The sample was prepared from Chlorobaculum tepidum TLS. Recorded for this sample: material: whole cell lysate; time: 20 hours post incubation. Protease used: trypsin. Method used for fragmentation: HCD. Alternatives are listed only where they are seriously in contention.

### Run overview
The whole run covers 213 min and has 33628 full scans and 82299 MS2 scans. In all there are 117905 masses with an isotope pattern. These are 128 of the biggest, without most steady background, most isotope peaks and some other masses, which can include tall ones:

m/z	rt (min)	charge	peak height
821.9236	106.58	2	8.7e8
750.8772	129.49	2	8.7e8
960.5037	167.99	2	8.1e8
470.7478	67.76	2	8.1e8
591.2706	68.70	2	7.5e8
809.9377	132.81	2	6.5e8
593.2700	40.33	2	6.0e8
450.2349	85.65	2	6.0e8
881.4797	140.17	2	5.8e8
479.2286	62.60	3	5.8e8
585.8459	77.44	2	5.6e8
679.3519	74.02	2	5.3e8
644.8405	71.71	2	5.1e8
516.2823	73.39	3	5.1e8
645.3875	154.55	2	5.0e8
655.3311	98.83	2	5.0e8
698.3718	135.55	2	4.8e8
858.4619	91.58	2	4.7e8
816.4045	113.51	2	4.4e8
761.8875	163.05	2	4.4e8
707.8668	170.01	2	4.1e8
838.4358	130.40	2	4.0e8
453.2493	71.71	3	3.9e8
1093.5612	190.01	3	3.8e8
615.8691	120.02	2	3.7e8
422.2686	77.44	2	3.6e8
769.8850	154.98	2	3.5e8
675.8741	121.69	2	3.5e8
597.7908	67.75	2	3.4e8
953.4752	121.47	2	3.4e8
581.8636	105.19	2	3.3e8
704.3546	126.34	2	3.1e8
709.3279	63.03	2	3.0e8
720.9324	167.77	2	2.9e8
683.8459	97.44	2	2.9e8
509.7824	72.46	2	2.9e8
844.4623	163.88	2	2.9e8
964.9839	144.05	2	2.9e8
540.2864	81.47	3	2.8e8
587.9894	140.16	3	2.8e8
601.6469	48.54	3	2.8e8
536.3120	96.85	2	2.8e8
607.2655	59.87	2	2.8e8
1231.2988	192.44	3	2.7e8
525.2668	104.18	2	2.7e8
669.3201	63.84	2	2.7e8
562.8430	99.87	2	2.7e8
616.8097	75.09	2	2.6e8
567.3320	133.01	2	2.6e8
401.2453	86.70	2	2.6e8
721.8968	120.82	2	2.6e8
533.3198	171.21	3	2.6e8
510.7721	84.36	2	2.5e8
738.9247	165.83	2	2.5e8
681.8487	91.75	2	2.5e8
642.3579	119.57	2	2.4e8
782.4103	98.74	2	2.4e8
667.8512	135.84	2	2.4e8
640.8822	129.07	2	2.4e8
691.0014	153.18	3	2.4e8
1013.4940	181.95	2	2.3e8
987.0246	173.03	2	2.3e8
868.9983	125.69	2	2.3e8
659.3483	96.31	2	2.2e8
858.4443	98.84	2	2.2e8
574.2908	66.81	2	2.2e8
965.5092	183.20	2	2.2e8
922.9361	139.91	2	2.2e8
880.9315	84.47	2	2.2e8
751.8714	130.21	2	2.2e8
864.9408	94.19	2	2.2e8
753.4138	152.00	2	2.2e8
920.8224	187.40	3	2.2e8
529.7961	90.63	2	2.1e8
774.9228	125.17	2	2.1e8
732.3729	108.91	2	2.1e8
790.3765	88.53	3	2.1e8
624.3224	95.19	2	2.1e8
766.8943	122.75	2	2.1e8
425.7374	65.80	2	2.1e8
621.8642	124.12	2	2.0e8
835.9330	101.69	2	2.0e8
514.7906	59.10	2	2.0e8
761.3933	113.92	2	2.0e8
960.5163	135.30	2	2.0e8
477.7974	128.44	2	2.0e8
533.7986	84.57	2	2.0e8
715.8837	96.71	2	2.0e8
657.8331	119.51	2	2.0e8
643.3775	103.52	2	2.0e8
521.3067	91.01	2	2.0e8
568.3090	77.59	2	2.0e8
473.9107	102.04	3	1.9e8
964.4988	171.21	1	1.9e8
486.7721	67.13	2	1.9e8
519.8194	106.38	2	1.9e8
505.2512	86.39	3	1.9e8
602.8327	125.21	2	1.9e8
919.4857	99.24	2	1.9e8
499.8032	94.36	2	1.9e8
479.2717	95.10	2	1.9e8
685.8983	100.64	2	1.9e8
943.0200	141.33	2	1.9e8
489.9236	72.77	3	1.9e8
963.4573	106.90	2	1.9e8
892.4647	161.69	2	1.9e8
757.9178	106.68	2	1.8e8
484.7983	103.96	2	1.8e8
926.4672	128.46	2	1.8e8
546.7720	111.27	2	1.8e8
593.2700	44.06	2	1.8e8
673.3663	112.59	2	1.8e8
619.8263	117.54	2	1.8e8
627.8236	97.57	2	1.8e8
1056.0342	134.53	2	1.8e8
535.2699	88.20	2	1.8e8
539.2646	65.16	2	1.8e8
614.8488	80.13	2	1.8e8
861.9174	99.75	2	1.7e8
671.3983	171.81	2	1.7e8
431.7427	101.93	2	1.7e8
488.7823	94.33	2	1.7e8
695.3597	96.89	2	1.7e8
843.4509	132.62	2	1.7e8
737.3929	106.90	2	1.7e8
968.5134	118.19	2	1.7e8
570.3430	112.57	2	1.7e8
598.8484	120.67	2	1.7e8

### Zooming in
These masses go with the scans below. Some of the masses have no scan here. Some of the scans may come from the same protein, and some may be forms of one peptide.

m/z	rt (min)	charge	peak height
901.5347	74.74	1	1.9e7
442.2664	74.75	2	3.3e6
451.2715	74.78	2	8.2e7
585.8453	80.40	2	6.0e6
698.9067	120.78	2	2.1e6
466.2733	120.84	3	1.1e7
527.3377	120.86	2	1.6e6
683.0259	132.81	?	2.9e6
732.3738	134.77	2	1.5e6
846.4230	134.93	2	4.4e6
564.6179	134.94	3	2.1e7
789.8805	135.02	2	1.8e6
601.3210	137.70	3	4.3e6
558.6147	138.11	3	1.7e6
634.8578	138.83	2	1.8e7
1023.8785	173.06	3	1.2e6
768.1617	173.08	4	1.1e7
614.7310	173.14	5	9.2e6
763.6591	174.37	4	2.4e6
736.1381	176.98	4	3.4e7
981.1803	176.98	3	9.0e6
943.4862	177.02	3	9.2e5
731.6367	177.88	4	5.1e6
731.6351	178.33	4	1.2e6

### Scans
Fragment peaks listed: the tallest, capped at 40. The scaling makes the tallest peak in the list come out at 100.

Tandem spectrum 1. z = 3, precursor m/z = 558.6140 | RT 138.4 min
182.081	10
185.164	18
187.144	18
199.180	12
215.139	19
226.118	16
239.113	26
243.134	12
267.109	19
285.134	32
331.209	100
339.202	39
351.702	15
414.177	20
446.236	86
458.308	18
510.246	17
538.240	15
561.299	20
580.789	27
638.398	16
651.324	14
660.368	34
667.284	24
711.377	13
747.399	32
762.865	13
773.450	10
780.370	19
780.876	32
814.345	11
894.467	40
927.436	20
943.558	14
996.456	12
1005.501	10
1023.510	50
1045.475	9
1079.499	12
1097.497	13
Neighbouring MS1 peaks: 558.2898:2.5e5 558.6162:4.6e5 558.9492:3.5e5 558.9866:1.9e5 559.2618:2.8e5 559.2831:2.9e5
First choice: ID[Dehydrated]GVFHEFSTIDGVR
Posterior probability: 85%
Identified fragments: 331.21 [y_3], 446.24 [y_4], 1023.51 [y_9], 894.47 [y_8], 660.37 [y_6], 747.40 [y_7], 780.88 [y_14++], 285.13 [internal-FH], 580.79 [y_10++], 239.11 [internal-HE-CO], 414.18 [internal-FHE], 927.44 [b_8], 215.14 [internal-TI], 780.37 [b_7], 267.11 [internal-HE], 187.14 [internal-TI-CO], 651.32 [b_6], 1097.50 [b_10-H2O], 996.46 [b_9-H2O], 1005.50 [y_9-H2O]

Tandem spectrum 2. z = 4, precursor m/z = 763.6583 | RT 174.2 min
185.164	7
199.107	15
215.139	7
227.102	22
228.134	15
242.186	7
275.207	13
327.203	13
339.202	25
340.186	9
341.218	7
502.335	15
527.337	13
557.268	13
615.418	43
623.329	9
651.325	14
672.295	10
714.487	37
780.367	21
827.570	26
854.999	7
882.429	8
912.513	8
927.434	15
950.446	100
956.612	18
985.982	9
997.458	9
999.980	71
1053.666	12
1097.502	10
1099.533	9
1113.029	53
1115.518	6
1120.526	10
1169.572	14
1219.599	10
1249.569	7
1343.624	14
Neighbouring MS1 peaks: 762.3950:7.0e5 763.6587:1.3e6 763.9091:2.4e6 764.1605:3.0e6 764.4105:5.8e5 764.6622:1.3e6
Against scan 1, the neutral mass is about 1377.78 Da heavier. Recurring here: that scan's b_6, b_7 and b_8.
First choice: ID[Dehydrated]GVFHEFSTIDGVREDVPEIVLNLKK
Posterior probability: 70%
Lower-ranked matches: IDGVFHE[Dehydrated]FSTIDGVREDVPEIVLNLKK (prob. 10%)
Identified fragments (top candidate): 950.45 [b_17++], 999.98 [b_18++], 1113.03 [b_20++], 615.42 [y_5], 714.49 [y_6], 827.57 [y_7], 227.10 [internal-PE], 780.37 [b_7], 956.61 [y_8], 502.34 [y_4], 927.43 [b_8], 228.13 [internal-LN], 199.11 [internal-PE-CO], 651.33 [b_6], 1343.62 [b_12], 1169.57 [b_21++], 327.20 [internal-VLN], 527.34 [y_9++], 275.21 [y_2], 1053.67 [y_9], 1097.50 [b_10-H2O], 623.33 [a_6], 340.19 [internal-PEI], 912.51 [y_16++], 341.22 [internal-LNL], 215.14 [internal-TI], 855.00 [y_15++], 242.19 [internal-LK], 1115.52 [b_10]

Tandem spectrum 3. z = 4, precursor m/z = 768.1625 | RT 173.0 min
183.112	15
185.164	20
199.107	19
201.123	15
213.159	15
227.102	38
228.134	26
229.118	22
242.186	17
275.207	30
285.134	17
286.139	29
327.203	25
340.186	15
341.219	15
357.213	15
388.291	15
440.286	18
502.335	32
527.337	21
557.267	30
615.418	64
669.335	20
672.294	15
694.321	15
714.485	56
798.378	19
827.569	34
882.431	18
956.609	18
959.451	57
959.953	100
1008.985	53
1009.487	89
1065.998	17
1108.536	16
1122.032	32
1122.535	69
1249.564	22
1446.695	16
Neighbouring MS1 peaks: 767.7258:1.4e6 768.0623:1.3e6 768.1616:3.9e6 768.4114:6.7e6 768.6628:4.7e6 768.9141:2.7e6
First choice: IDGVFHEFSTIDGVREDVPEIVLNLKK
Posterior probability: 99%
Identified fragments: 959.95 [b_17++ M+1], 1009.49 [b_18++ M+1], 1122.54 [b_20++ M+1], 615.42 [y_5], 959.45 [b_17++], 714.49 [y_6], 1008.99 [b_18++], 227.10 [internal-PE], 827.57 [y_7], 502.34 [y_4], 1122.03 [b_20++], 275.21 [y_2], 286.14 [b_3], 228.13 [internal-LN], 327.20 [internal-VLN], 229.12 [b_2], 527.34 [y_9++], 185.16 [internal-IV-CO], 669.34 [b_6], 798.38 [b_7], 199.11 [internal-PE-CO], 956.61 [y_8], 440.29 [internal-IVLN], 285.13 [internal-FH], 242.19 [internal-LK], 201.12 [a_2], 388.29 [y_3], 340.19 [internal-PEI], 341.22 [internal-LNL], 213.16 [internal-IV]

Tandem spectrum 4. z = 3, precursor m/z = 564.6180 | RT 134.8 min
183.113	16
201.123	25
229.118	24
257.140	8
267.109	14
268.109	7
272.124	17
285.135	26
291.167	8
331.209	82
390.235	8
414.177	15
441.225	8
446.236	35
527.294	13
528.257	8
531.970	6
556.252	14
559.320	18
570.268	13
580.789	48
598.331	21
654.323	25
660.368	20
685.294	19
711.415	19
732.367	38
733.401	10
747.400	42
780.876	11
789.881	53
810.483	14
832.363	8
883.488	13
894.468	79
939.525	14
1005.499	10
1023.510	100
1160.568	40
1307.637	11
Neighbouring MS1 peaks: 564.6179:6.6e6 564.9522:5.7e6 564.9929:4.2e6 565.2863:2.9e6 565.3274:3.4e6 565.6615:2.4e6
Compared with scan 1, this peptide measures about 18.01 Da heavier. Recurring here: scan 1's y_3, y_4, y_6, y_7, y_8, y_9 and y_10++. Shifted by that mass, divided by the ion's charge: that scan's y_14++ to 789.88.
First choice: IDGVFHEFSTIDGVR
Posterior probability: 99%
Identified fragments: 1023.51 [y_9], 331.21 [y_3], 894.47 [y_8], 789.88 [y_14++], 580.79 [y_10++], 747.40 [y_7], 1160.57 [y_10], 732.37 [y_13++], 446.24 [y_4], 285.14 [internal-FH], 654.32 [y_11++], 201.12 [a_2], 229.12 [b_2], 660.37 [y_6], 559.32 [y_5], 272.12 [internal-DGV], 414.18 [internal-FHE], 267.11 [internal-HE], 780.88 [y_14-H2O++], 1307.64 [y_11], 1005.50 [y_9-H2O], 441.23 [internal-GVFH], 257.14 [internal-FH-CO]
Likely interfering peptide: VKLENGLEVLAHVSGK (3+, m/z 564.99): 291.17 [y_3], 390.24 [y_4], 527.29 [y_5], 598.33 [y_6], 711.42 [y_7], 810.48 [y_8], 883.49 [b_8], 939.53 [y_9]

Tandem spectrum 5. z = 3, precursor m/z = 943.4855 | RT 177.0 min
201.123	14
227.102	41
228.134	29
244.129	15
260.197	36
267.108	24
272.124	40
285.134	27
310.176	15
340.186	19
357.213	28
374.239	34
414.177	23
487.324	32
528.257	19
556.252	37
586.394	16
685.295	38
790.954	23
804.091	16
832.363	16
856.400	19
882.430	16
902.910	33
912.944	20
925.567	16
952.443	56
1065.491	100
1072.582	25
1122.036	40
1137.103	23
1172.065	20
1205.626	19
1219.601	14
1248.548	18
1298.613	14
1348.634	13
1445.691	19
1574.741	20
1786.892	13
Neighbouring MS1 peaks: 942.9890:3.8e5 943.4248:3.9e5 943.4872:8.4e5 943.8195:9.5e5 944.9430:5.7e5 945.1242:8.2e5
First choice: DGVFHEFSTIDGVREDVPEIVLNLK
Posterior probability: 99%
Identified fragments: 1065.49 [b_19++], 952.44 [b_17++], 227.10 [internal-PE], 272.12 [b_3], 1122.04 [b_20++], 685.30 [b_6], 556.25 [b_5], 260.20 [y_2], 374.24 [y_3], 902.91 [b_16++], 487.32 [y_4], 228.13 [internal-LN], 357.21 [y_3-NH3], 285.13 [internal-FH], 1072.58 [y_19++], 267.11 [internal-HE], 414.18 [internal-FHE], 790.95 [y_14++], 1137.10 [y_20++], 1205.63 [y_21++], 528.26 [a_5], 340.19 [internal-PEI], 1248.55 [b_11], 925.57 [y_8], 586.39 [y_5], 832.36 [b_7], 244.13 [a_3], 1219.60 [b_22-NH3++]

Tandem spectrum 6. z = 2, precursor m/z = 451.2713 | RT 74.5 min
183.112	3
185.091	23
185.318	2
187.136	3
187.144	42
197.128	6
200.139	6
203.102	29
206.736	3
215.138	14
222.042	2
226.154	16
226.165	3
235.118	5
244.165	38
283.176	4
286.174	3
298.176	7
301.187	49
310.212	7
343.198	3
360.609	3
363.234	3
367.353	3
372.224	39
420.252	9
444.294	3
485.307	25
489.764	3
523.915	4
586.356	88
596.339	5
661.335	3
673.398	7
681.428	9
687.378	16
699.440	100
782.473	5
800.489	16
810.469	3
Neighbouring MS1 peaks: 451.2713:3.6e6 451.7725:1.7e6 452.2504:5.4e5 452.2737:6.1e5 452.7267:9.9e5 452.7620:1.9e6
First choice: TTLTLAGPK
Posterior probability: 99%
Identified fragments: 699.44 [y_7], 586.36 [y_6], 301.19 [y_3], 187.14 [internal-TL-CO], 372.22 [y_4], 244.17 [y_2], 203.10 [b_2], 485.31 [y_5], 185.09 [b_2-H2O], 226.15 [y_2-H2O], 800.49 [y_8], 215.14 [internal-TL], 681.43 [y_7-H2O], 298.18 [b_3-H2O], 197.13 [internal-TL-H2O], 782.47 [y_8-H2O], 283.18 [y_3-H2O], 343.20 [internal-TLAG], 286.17 [internal-TLA]

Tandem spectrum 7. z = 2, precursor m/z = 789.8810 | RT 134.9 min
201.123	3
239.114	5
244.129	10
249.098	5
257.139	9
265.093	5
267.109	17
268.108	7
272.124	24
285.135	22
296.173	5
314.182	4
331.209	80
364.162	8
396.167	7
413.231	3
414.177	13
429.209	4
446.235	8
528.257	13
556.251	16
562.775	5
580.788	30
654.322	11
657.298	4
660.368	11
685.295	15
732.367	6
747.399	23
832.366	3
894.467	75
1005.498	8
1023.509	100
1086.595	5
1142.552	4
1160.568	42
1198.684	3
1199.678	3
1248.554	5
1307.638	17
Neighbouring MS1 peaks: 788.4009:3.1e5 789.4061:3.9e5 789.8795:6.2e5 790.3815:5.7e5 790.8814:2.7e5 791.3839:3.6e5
Against scan 4, this peptide measures about 113.08 Da lighter. Shared peaks include that scan's y_7, y_8, y_9, y_10, y_10++, y_11, y_11++ and y_13++.
First choice: DGVFHEFSTIDGVR
Posterior probability: 99%
Identified fragments: 1023.51 [y_9], 331.21 [y_3], 894.47 [y_8], 1160.57 [y_10], 580.79 [y_10++], 272.12 [b_3], 747.40 [y_7], 285.14 [internal-FH], 1307.64 [y_11], 267.11 [internal-HE], 556.25 [b_5], 685.30 [b_6], 414.18 [internal-FHE], 528.26 [a_5], 654.32 [y_11++], 660.37 [y_6], 244.13 [a_3], 257.14 [internal-FH-CO], 1005.50 [y_9-H2O], 446.24 [y_4], 396.17 [internal-FHE-H2O], 732.37 [y_13++], 239.11 [internal-HE-CO], 249.10 [internal-HE-H2O], 1248.55 [b_11], 657.30 [a_6], 314.18 [y_3-NH3], 1142.55 [y_10-H2O], 429.21 [y_4-NH3], 832.37 [b_7]

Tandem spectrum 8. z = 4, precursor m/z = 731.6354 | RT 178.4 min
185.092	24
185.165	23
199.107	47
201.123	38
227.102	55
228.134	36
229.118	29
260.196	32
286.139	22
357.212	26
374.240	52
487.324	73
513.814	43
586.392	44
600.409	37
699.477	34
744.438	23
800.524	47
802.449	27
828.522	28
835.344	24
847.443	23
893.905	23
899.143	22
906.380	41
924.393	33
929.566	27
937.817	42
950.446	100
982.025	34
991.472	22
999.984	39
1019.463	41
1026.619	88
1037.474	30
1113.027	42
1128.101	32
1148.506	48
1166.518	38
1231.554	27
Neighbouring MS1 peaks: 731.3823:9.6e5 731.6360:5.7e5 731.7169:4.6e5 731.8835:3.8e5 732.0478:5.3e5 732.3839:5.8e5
First choice: IDGVFHEFSTIDGVRED[Dehydrated]VPEIVLNLK
Posterior probability: 10%
Lower-ranked matches: IDGVFHEFSTID[Dehydrated]GVREDVPEIVLNLK (prob. 10%); IDGVFHEFST[Dehydrated]IDGVREDVPEIVLNLK (prob. 10%)
Identified fragments (top candidate): 950.45 [b_17++], 487.32 [y_4], 227.10 [internal-PE], 374.24 [y_3], 199.11 [internal-PE-CO], 586.39 [y_5], 1113.03 [b_20++], 999.98 [b_18++], 201.12 [a_2], 228.13 [internal-LN], 699.48 [y_6], 1128.10 [y_20++], 260.20 [y_2], 229.12 [b_2], 828.52 [y_7], 357.21 [y_3-NH3], 744.44 [y_13-H2O++], 991.47 [b_18-NH3++], 899.14 [y_24+++], 286.14 [b_3]

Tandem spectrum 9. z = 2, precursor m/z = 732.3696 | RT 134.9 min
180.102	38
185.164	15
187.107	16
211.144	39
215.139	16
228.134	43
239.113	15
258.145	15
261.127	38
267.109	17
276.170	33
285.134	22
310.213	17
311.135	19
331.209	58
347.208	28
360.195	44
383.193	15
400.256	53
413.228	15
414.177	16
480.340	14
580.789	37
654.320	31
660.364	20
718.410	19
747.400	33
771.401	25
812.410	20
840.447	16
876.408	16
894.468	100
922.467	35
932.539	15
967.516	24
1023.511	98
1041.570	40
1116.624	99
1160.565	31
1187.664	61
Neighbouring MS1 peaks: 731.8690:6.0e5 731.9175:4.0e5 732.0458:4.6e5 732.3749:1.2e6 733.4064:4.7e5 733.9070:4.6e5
Compared with scan 7, the neutral mass is about 115.02 Da lighter. Shared peaks include that scan's y_3, y_6, y_7, y_8, y_9, y_10, y_10++ and y_11++.
First choice: GVFHEFSTIDGVR
Posterior probability: 99%
Identified fragments: 894.47 [y_8], 1023.51 [y_9], 331.21 [y_3], 580.79 [y_10++], 276.17 [a_3], 747.40 [y_7], 654.32 [y_11++], 1160.57 [y_10], 660.36 [y_6], 414.18 [internal-FHE]

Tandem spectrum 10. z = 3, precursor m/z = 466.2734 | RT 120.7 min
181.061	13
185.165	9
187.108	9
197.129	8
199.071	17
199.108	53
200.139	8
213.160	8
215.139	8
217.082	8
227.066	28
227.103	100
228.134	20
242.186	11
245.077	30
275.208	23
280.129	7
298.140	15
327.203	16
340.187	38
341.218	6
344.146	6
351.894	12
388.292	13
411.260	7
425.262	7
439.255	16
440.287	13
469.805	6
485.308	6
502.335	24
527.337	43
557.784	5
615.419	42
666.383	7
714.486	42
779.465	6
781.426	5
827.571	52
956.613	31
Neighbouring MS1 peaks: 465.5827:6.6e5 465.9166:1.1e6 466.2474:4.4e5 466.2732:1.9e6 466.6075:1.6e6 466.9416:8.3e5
Against scan 3, the neutral mass is about 1672.82 Da lighter. The peaks in common include scan 3's y_2, y_3, y_4, y_5, y_6, y_7, y_8 and y_9++.
First choice: EDVPEIVLNLKK
Posterior probability: 99%
Identified fragments: 227.10 [internal-PE], 199.11 [internal-PE-CO], 827.57 [y_7], 527.34 [y_9++], 714.49 [y_6], 615.42 [y_5], 340.19 [internal-PEI], 956.61 [y_8], 245.08 [b_2], 227.07 [b_2-H2O], 502.34 [y_4], 275.21 [y_2], 228.13 [internal-LN], 327.20 [internal-VLN], 439.26 [internal-VPEI], 440.29 [internal-IVLN], 388.29 [y_3], 351.89 [y_9+++], 242.19 [internal-LK], 185.17 [internal-IV-CO], 197.13 [internal-VP], 217.08 [a_2], 200.14 [internal-LN-CO], 213.16 [internal-IV], 666.38 [internal-PEIVLN], 341.22 [internal-LNL], 469.81 [y_8-H2O++], 485.31 [y_4-NH3], 344.15 [b_3]

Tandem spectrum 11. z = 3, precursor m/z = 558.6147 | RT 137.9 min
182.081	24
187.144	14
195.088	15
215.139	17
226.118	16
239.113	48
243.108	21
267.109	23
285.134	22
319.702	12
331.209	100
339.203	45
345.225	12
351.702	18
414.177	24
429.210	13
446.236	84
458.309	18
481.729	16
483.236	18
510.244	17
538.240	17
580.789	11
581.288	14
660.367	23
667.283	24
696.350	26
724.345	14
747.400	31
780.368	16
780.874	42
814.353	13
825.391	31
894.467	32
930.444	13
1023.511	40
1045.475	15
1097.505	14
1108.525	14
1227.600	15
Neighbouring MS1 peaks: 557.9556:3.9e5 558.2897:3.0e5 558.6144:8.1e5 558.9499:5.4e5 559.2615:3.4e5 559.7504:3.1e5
The same precursor as scan 1. Recurring here: scan 1's y_3, y_4, y_6, y_7, y_8, y_9, y_10++ and y_14++.
First choice: ID[Dehydrated]GVFHEFSTIDGVR
Posterior probability: 85%
Identified fragments: 331.21 [y_3], 446.24 [y_4], 239.11 [internal-HE-CO], 780.87 [y_14++], 1023.51 [y_9], 894.47 [y_8], 747.40 [y_7], 414.18 [internal-FHE], 660.37 [y_6], 267.11 [internal-HE], 285.13 [internal-FH], 215.14 [internal-TI], 780.37 [b_7], 1097.51 [b_10-H2O], 581.29 [y_10++ M+1], 187.14 [internal-TI-CO], 429.21 [y_4-NH3], 580.79 [y_10++]

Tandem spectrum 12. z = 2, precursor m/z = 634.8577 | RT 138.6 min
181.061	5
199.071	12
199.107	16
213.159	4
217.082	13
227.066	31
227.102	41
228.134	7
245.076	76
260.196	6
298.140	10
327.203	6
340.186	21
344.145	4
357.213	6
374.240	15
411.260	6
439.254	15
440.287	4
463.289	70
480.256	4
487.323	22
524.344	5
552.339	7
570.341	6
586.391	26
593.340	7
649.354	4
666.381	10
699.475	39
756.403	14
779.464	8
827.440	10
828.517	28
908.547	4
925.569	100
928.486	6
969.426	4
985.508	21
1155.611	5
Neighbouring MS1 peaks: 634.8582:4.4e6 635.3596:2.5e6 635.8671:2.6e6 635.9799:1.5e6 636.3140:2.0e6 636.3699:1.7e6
Against scan 10, the neutral mass is about 128.10 Da lighter. The peaks in common include scan 10's b_2 and b_3. Shifted by that mass: scan 10's y_3 to 260.20 (y_2 here), y_4 to 374.24 (y_3 here), y_5 to 487.32 (y_4 here), y_6 to 586.39 (y_5 here), y_7 to 699.48 (y_6 here).
First choice: EDVPEIVLNLK
Posterior probability: 99%
Identified fragments: 925.57 [y_8], 245.08 [b_2], 463.29 [y_8++], 227.10 [internal-PE], 699.48 [y_6], 227.07 [b_2-H2O], 828.52 [y_7], 586.39 [y_5], 487.32 [y_4], 340.19 [internal-PEI], 199.11 [internal-PE-CO], 374.24 [y_3], 439.25 [internal-VPEI], 217.08 [a_2], 666.38 [internal-PEIVLN], 552.34 [internal-PEIVL], 228.13 [internal-LN], 357.21 [y_3-NH3], 570.34 [y_10++], 260.20 [y_2], 327.20 [internal-VLN], 440.29 [internal-IVLN], 213.16 [internal-IV], 908.55 [y_8-NH3], 344.15 [b_3]

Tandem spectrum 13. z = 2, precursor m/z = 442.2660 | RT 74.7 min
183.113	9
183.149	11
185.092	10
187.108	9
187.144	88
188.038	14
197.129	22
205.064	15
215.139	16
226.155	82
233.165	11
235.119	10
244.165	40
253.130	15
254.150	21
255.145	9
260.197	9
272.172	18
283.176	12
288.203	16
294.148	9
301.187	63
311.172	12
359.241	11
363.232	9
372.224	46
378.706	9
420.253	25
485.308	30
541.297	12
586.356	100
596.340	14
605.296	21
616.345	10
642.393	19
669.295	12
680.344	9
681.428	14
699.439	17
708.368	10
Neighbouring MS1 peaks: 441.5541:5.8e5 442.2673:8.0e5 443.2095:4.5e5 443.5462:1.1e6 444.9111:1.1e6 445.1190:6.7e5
First choice: TT[Dehydrated]LTLAGPK
Posterior probability: 45%
Lower-ranked matches: T[Dehydrated]TLTLAGPK (prob. 45%)
Identified fragments (top candidate): 586.36 [y_6], 226.16 [y_2-H2O], 301.19 [y_3], 372.22 [y_4], 244.17 [y_2], 485.31 [y_5], 699.44 [y_7], 681.43 [y_7-H2O], 283.18 [y_3-H2O], 185.09 [b_2]

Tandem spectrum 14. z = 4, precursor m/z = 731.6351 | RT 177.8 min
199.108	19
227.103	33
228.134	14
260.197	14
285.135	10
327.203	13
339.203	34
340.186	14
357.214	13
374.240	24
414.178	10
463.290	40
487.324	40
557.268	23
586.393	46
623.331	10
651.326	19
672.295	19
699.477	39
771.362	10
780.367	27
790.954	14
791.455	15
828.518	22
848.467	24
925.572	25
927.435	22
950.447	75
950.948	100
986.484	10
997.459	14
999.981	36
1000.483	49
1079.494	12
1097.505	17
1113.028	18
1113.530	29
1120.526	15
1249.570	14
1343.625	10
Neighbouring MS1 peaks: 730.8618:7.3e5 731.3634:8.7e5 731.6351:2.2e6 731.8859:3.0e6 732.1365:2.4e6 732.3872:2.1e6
Against scan 1, the neutral mass is about 1249.69 Da heavier. The peaks in common include that scan's b_6, b_7 and b_8.
First choice: ID[Dehydrated]GVFHEFSTIDGVREDVPEIVLNLK
Posterior probability: 75%
Lower-ranked matches: IDGVFHE[Dehydrated]FSTIDGVREDVPEIVLNLK (prob. 5%)
Identified fragments (top candidate): 950.95 [b_17++ M+1], 950.45 [b_17++], 1000.48 [b_18++ M+1], 586.39 [y_5], 487.32 [y_4], 463.29 [y_8++], 699.48 [y_6], 999.98 [b_18++], 227.10 [internal-PE], 1113.53 [b_20++ M+1], 780.37 [b_7], 925.57 [y_8], 374.24 [y_3], 848.47 [y_15++], 927.44 [b_8], 828.52 [y_7], 651.33 [b_6], 199.11 [internal-PE-CO], 1113.03 [b_20++], 1097.51 [b_10-H2O], 791.46 [y_14++ M+1], 260.20 [y_2], 790.95 [y_14++], 340.19 [internal-PEI], 228.13 [internal-LN], 327.20 [internal-VLN], 357.21 [y_3-NH3], 285.14 [internal-FH], 623.33 [a_6], 414.18 [internal-FHE], 1343.63 [b_12]

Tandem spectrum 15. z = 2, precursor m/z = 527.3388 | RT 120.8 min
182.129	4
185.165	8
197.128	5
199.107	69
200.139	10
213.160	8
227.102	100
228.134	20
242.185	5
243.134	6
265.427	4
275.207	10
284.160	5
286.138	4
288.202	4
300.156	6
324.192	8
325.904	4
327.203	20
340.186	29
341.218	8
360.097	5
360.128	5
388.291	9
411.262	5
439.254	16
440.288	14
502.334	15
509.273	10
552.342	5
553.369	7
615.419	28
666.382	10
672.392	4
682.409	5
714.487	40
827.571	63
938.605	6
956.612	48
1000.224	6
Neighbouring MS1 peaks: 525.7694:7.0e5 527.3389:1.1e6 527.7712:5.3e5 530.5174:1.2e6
Against scan 10, this peptide measures about 343.14 Da lighter. The two peak together, so the shorter may have broken off the longer in the ion source. Recurring here: that scan's y_2, y_3, y_4, y_5, y_6, y_7 and y_8.
First choice: PEIVLNLKK
Posterior probability: 99%
Identified fragments: 227.10 [b_2], 199.11 [a_2], 827.57 [y_7], 956.61 [y_8], 714.49 [y_6], 340.19 [b_3], 615.42 [y_5], 327.20 [internal-VLN], 228.13 [internal-LN], 439.25 [b_4], 502.33 [y_4], 440.29 [internal-IVLN], 200.14 [internal-LN-CO], 275.21 [y_2], 666.38 [b_6], 388.29 [y_3], 341.22 [internal-LNL], 213.16 [internal-IV], 185.17 [internal-IV-CO], 938.61 [y_8-H2O], 243.13 [internal-EI], 411.26 [a_4], 242.19 [internal-LK], 552.34 [b_5]

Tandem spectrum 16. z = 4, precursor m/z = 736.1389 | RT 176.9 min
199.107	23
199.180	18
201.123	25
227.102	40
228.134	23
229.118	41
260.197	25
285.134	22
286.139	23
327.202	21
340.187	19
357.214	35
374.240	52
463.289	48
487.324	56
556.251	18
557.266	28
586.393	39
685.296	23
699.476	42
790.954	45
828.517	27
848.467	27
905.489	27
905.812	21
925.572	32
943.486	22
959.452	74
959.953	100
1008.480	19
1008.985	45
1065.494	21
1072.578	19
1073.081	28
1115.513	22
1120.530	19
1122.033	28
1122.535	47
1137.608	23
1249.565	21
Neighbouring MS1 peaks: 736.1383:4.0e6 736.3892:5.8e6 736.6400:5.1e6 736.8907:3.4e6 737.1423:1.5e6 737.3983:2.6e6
Against scan 5, this peptide measures about 113.09 Da heavier. Recurring here: that scan's y_2, y_3, y_4, y_5, y_8, y_14++ and y_19++. Shifted by that mass, divided by the ion's charge: that scan's b_16++ to 959.45 (b_17++ here), b_17++ to 1008.99 (b_18++ here), b_19++ to 1122.03 (b_20++ here).
First choice: IDGVFHEFSTIDGVREDVPEIVLNLK
Posterior probability: 99%
Identified fragments: 959.95 [b_17++ M+1], 959.45 [b_17++], 487.32 [y_4], 374.24 [y_3], 463.29 [y_8++], 1122.54 [b_20++ M+1], 1008.99 [b_18++], 790.95 [y_14++], 699.48 [y_6], 229.12 [b_2], 227.10 [internal-PE], 586.39 [y_5], 357.21 [y_3-NH3], 925.57 [y_8], 1122.03 [b_20++], 1073.08 [y_19++ M+1], 848.47 [y_15++], 828.52 [y_7], 260.20 [y_2], 201.12 [a_2], 286.14 [b_3], 199.11 [internal-PE-CO], 228.13 [internal-LN], 285.13 [internal-FH], 943.49 [y_25+++], 1115.51 [b_10-H2O], 327.20 [internal-VLN], 340.19 [internal-PEI], 1072.58 [y_19++]

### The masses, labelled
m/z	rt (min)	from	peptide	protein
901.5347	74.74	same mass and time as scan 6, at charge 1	TTLTLAGPK	rpoA
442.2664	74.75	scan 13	TT[Dehydrated]LTLAGPK (site uncertain)	rpoA
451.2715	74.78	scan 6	TTLTLAGPK	rpoA
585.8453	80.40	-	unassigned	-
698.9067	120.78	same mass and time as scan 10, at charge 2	EDVPEIVLNLKK	rpoA
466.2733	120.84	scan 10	EDVPEIVLNLKK	rpoA
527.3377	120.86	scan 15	PEIVLNLKK	rpoA
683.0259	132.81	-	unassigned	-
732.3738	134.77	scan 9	GVFHEFSTIDGVR	rpoA
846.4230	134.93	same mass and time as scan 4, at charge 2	IDGVFHEFSTIDGVR	rpoA
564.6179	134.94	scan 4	IDGVFHEFSTIDGVR	rpoA
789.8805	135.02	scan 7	DGVFHEFSTIDGVR	rpoA
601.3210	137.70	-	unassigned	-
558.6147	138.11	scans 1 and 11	ID[Dehydrated]GVFHEFSTIDGVR	rpoA
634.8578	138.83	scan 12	EDVPEIVLNLK	rpoA
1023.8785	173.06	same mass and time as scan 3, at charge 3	IDGVFHEFSTIDGVREDVPEIVLNLKK	rpoA
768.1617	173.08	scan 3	IDGVFHEFSTIDGVREDVPEIVLNLKK	rpoA
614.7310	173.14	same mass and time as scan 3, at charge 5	IDGVFHEFSTIDGVREDVPEIVLNLKK	rpoA
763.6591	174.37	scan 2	ID[Dehydrated]GVFHEFSTIDGVREDVPEIVLNLKK (uncertain)	rpoA, if the peptide is right
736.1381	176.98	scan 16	IDGVFHEFSTIDGVREDVPEIVLNLK	rpoA
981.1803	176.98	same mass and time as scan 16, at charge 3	IDGVFHEFSTIDGVREDVPEIVLNLK	rpoA
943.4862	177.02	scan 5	DGVFHEFSTIDGVREDVPEIVLNLK	rpoA
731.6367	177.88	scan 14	ID[Dehydrated]GVFHEFSTIDGVREDVPEIVLNLK (uncertain)	rpoA, if the peptide is right
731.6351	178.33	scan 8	IDGVFHEFSTIDGVRED[Dehydrated]VPEIVLNLK (only a guess)	rpoA, if the peptide is right

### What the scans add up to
- Scans 1, 3, 4, 5, 6, 7, 9, 10, 11, 12, 13, 15 and 16: 10 peptides of DNA-directed RNA polymerase subunit alpha (rpoA, Q8KAJ8). These scans cover residues 60-86 and 99-107 of its 328 residues. Scans 2, 8 and 14 may belong here too.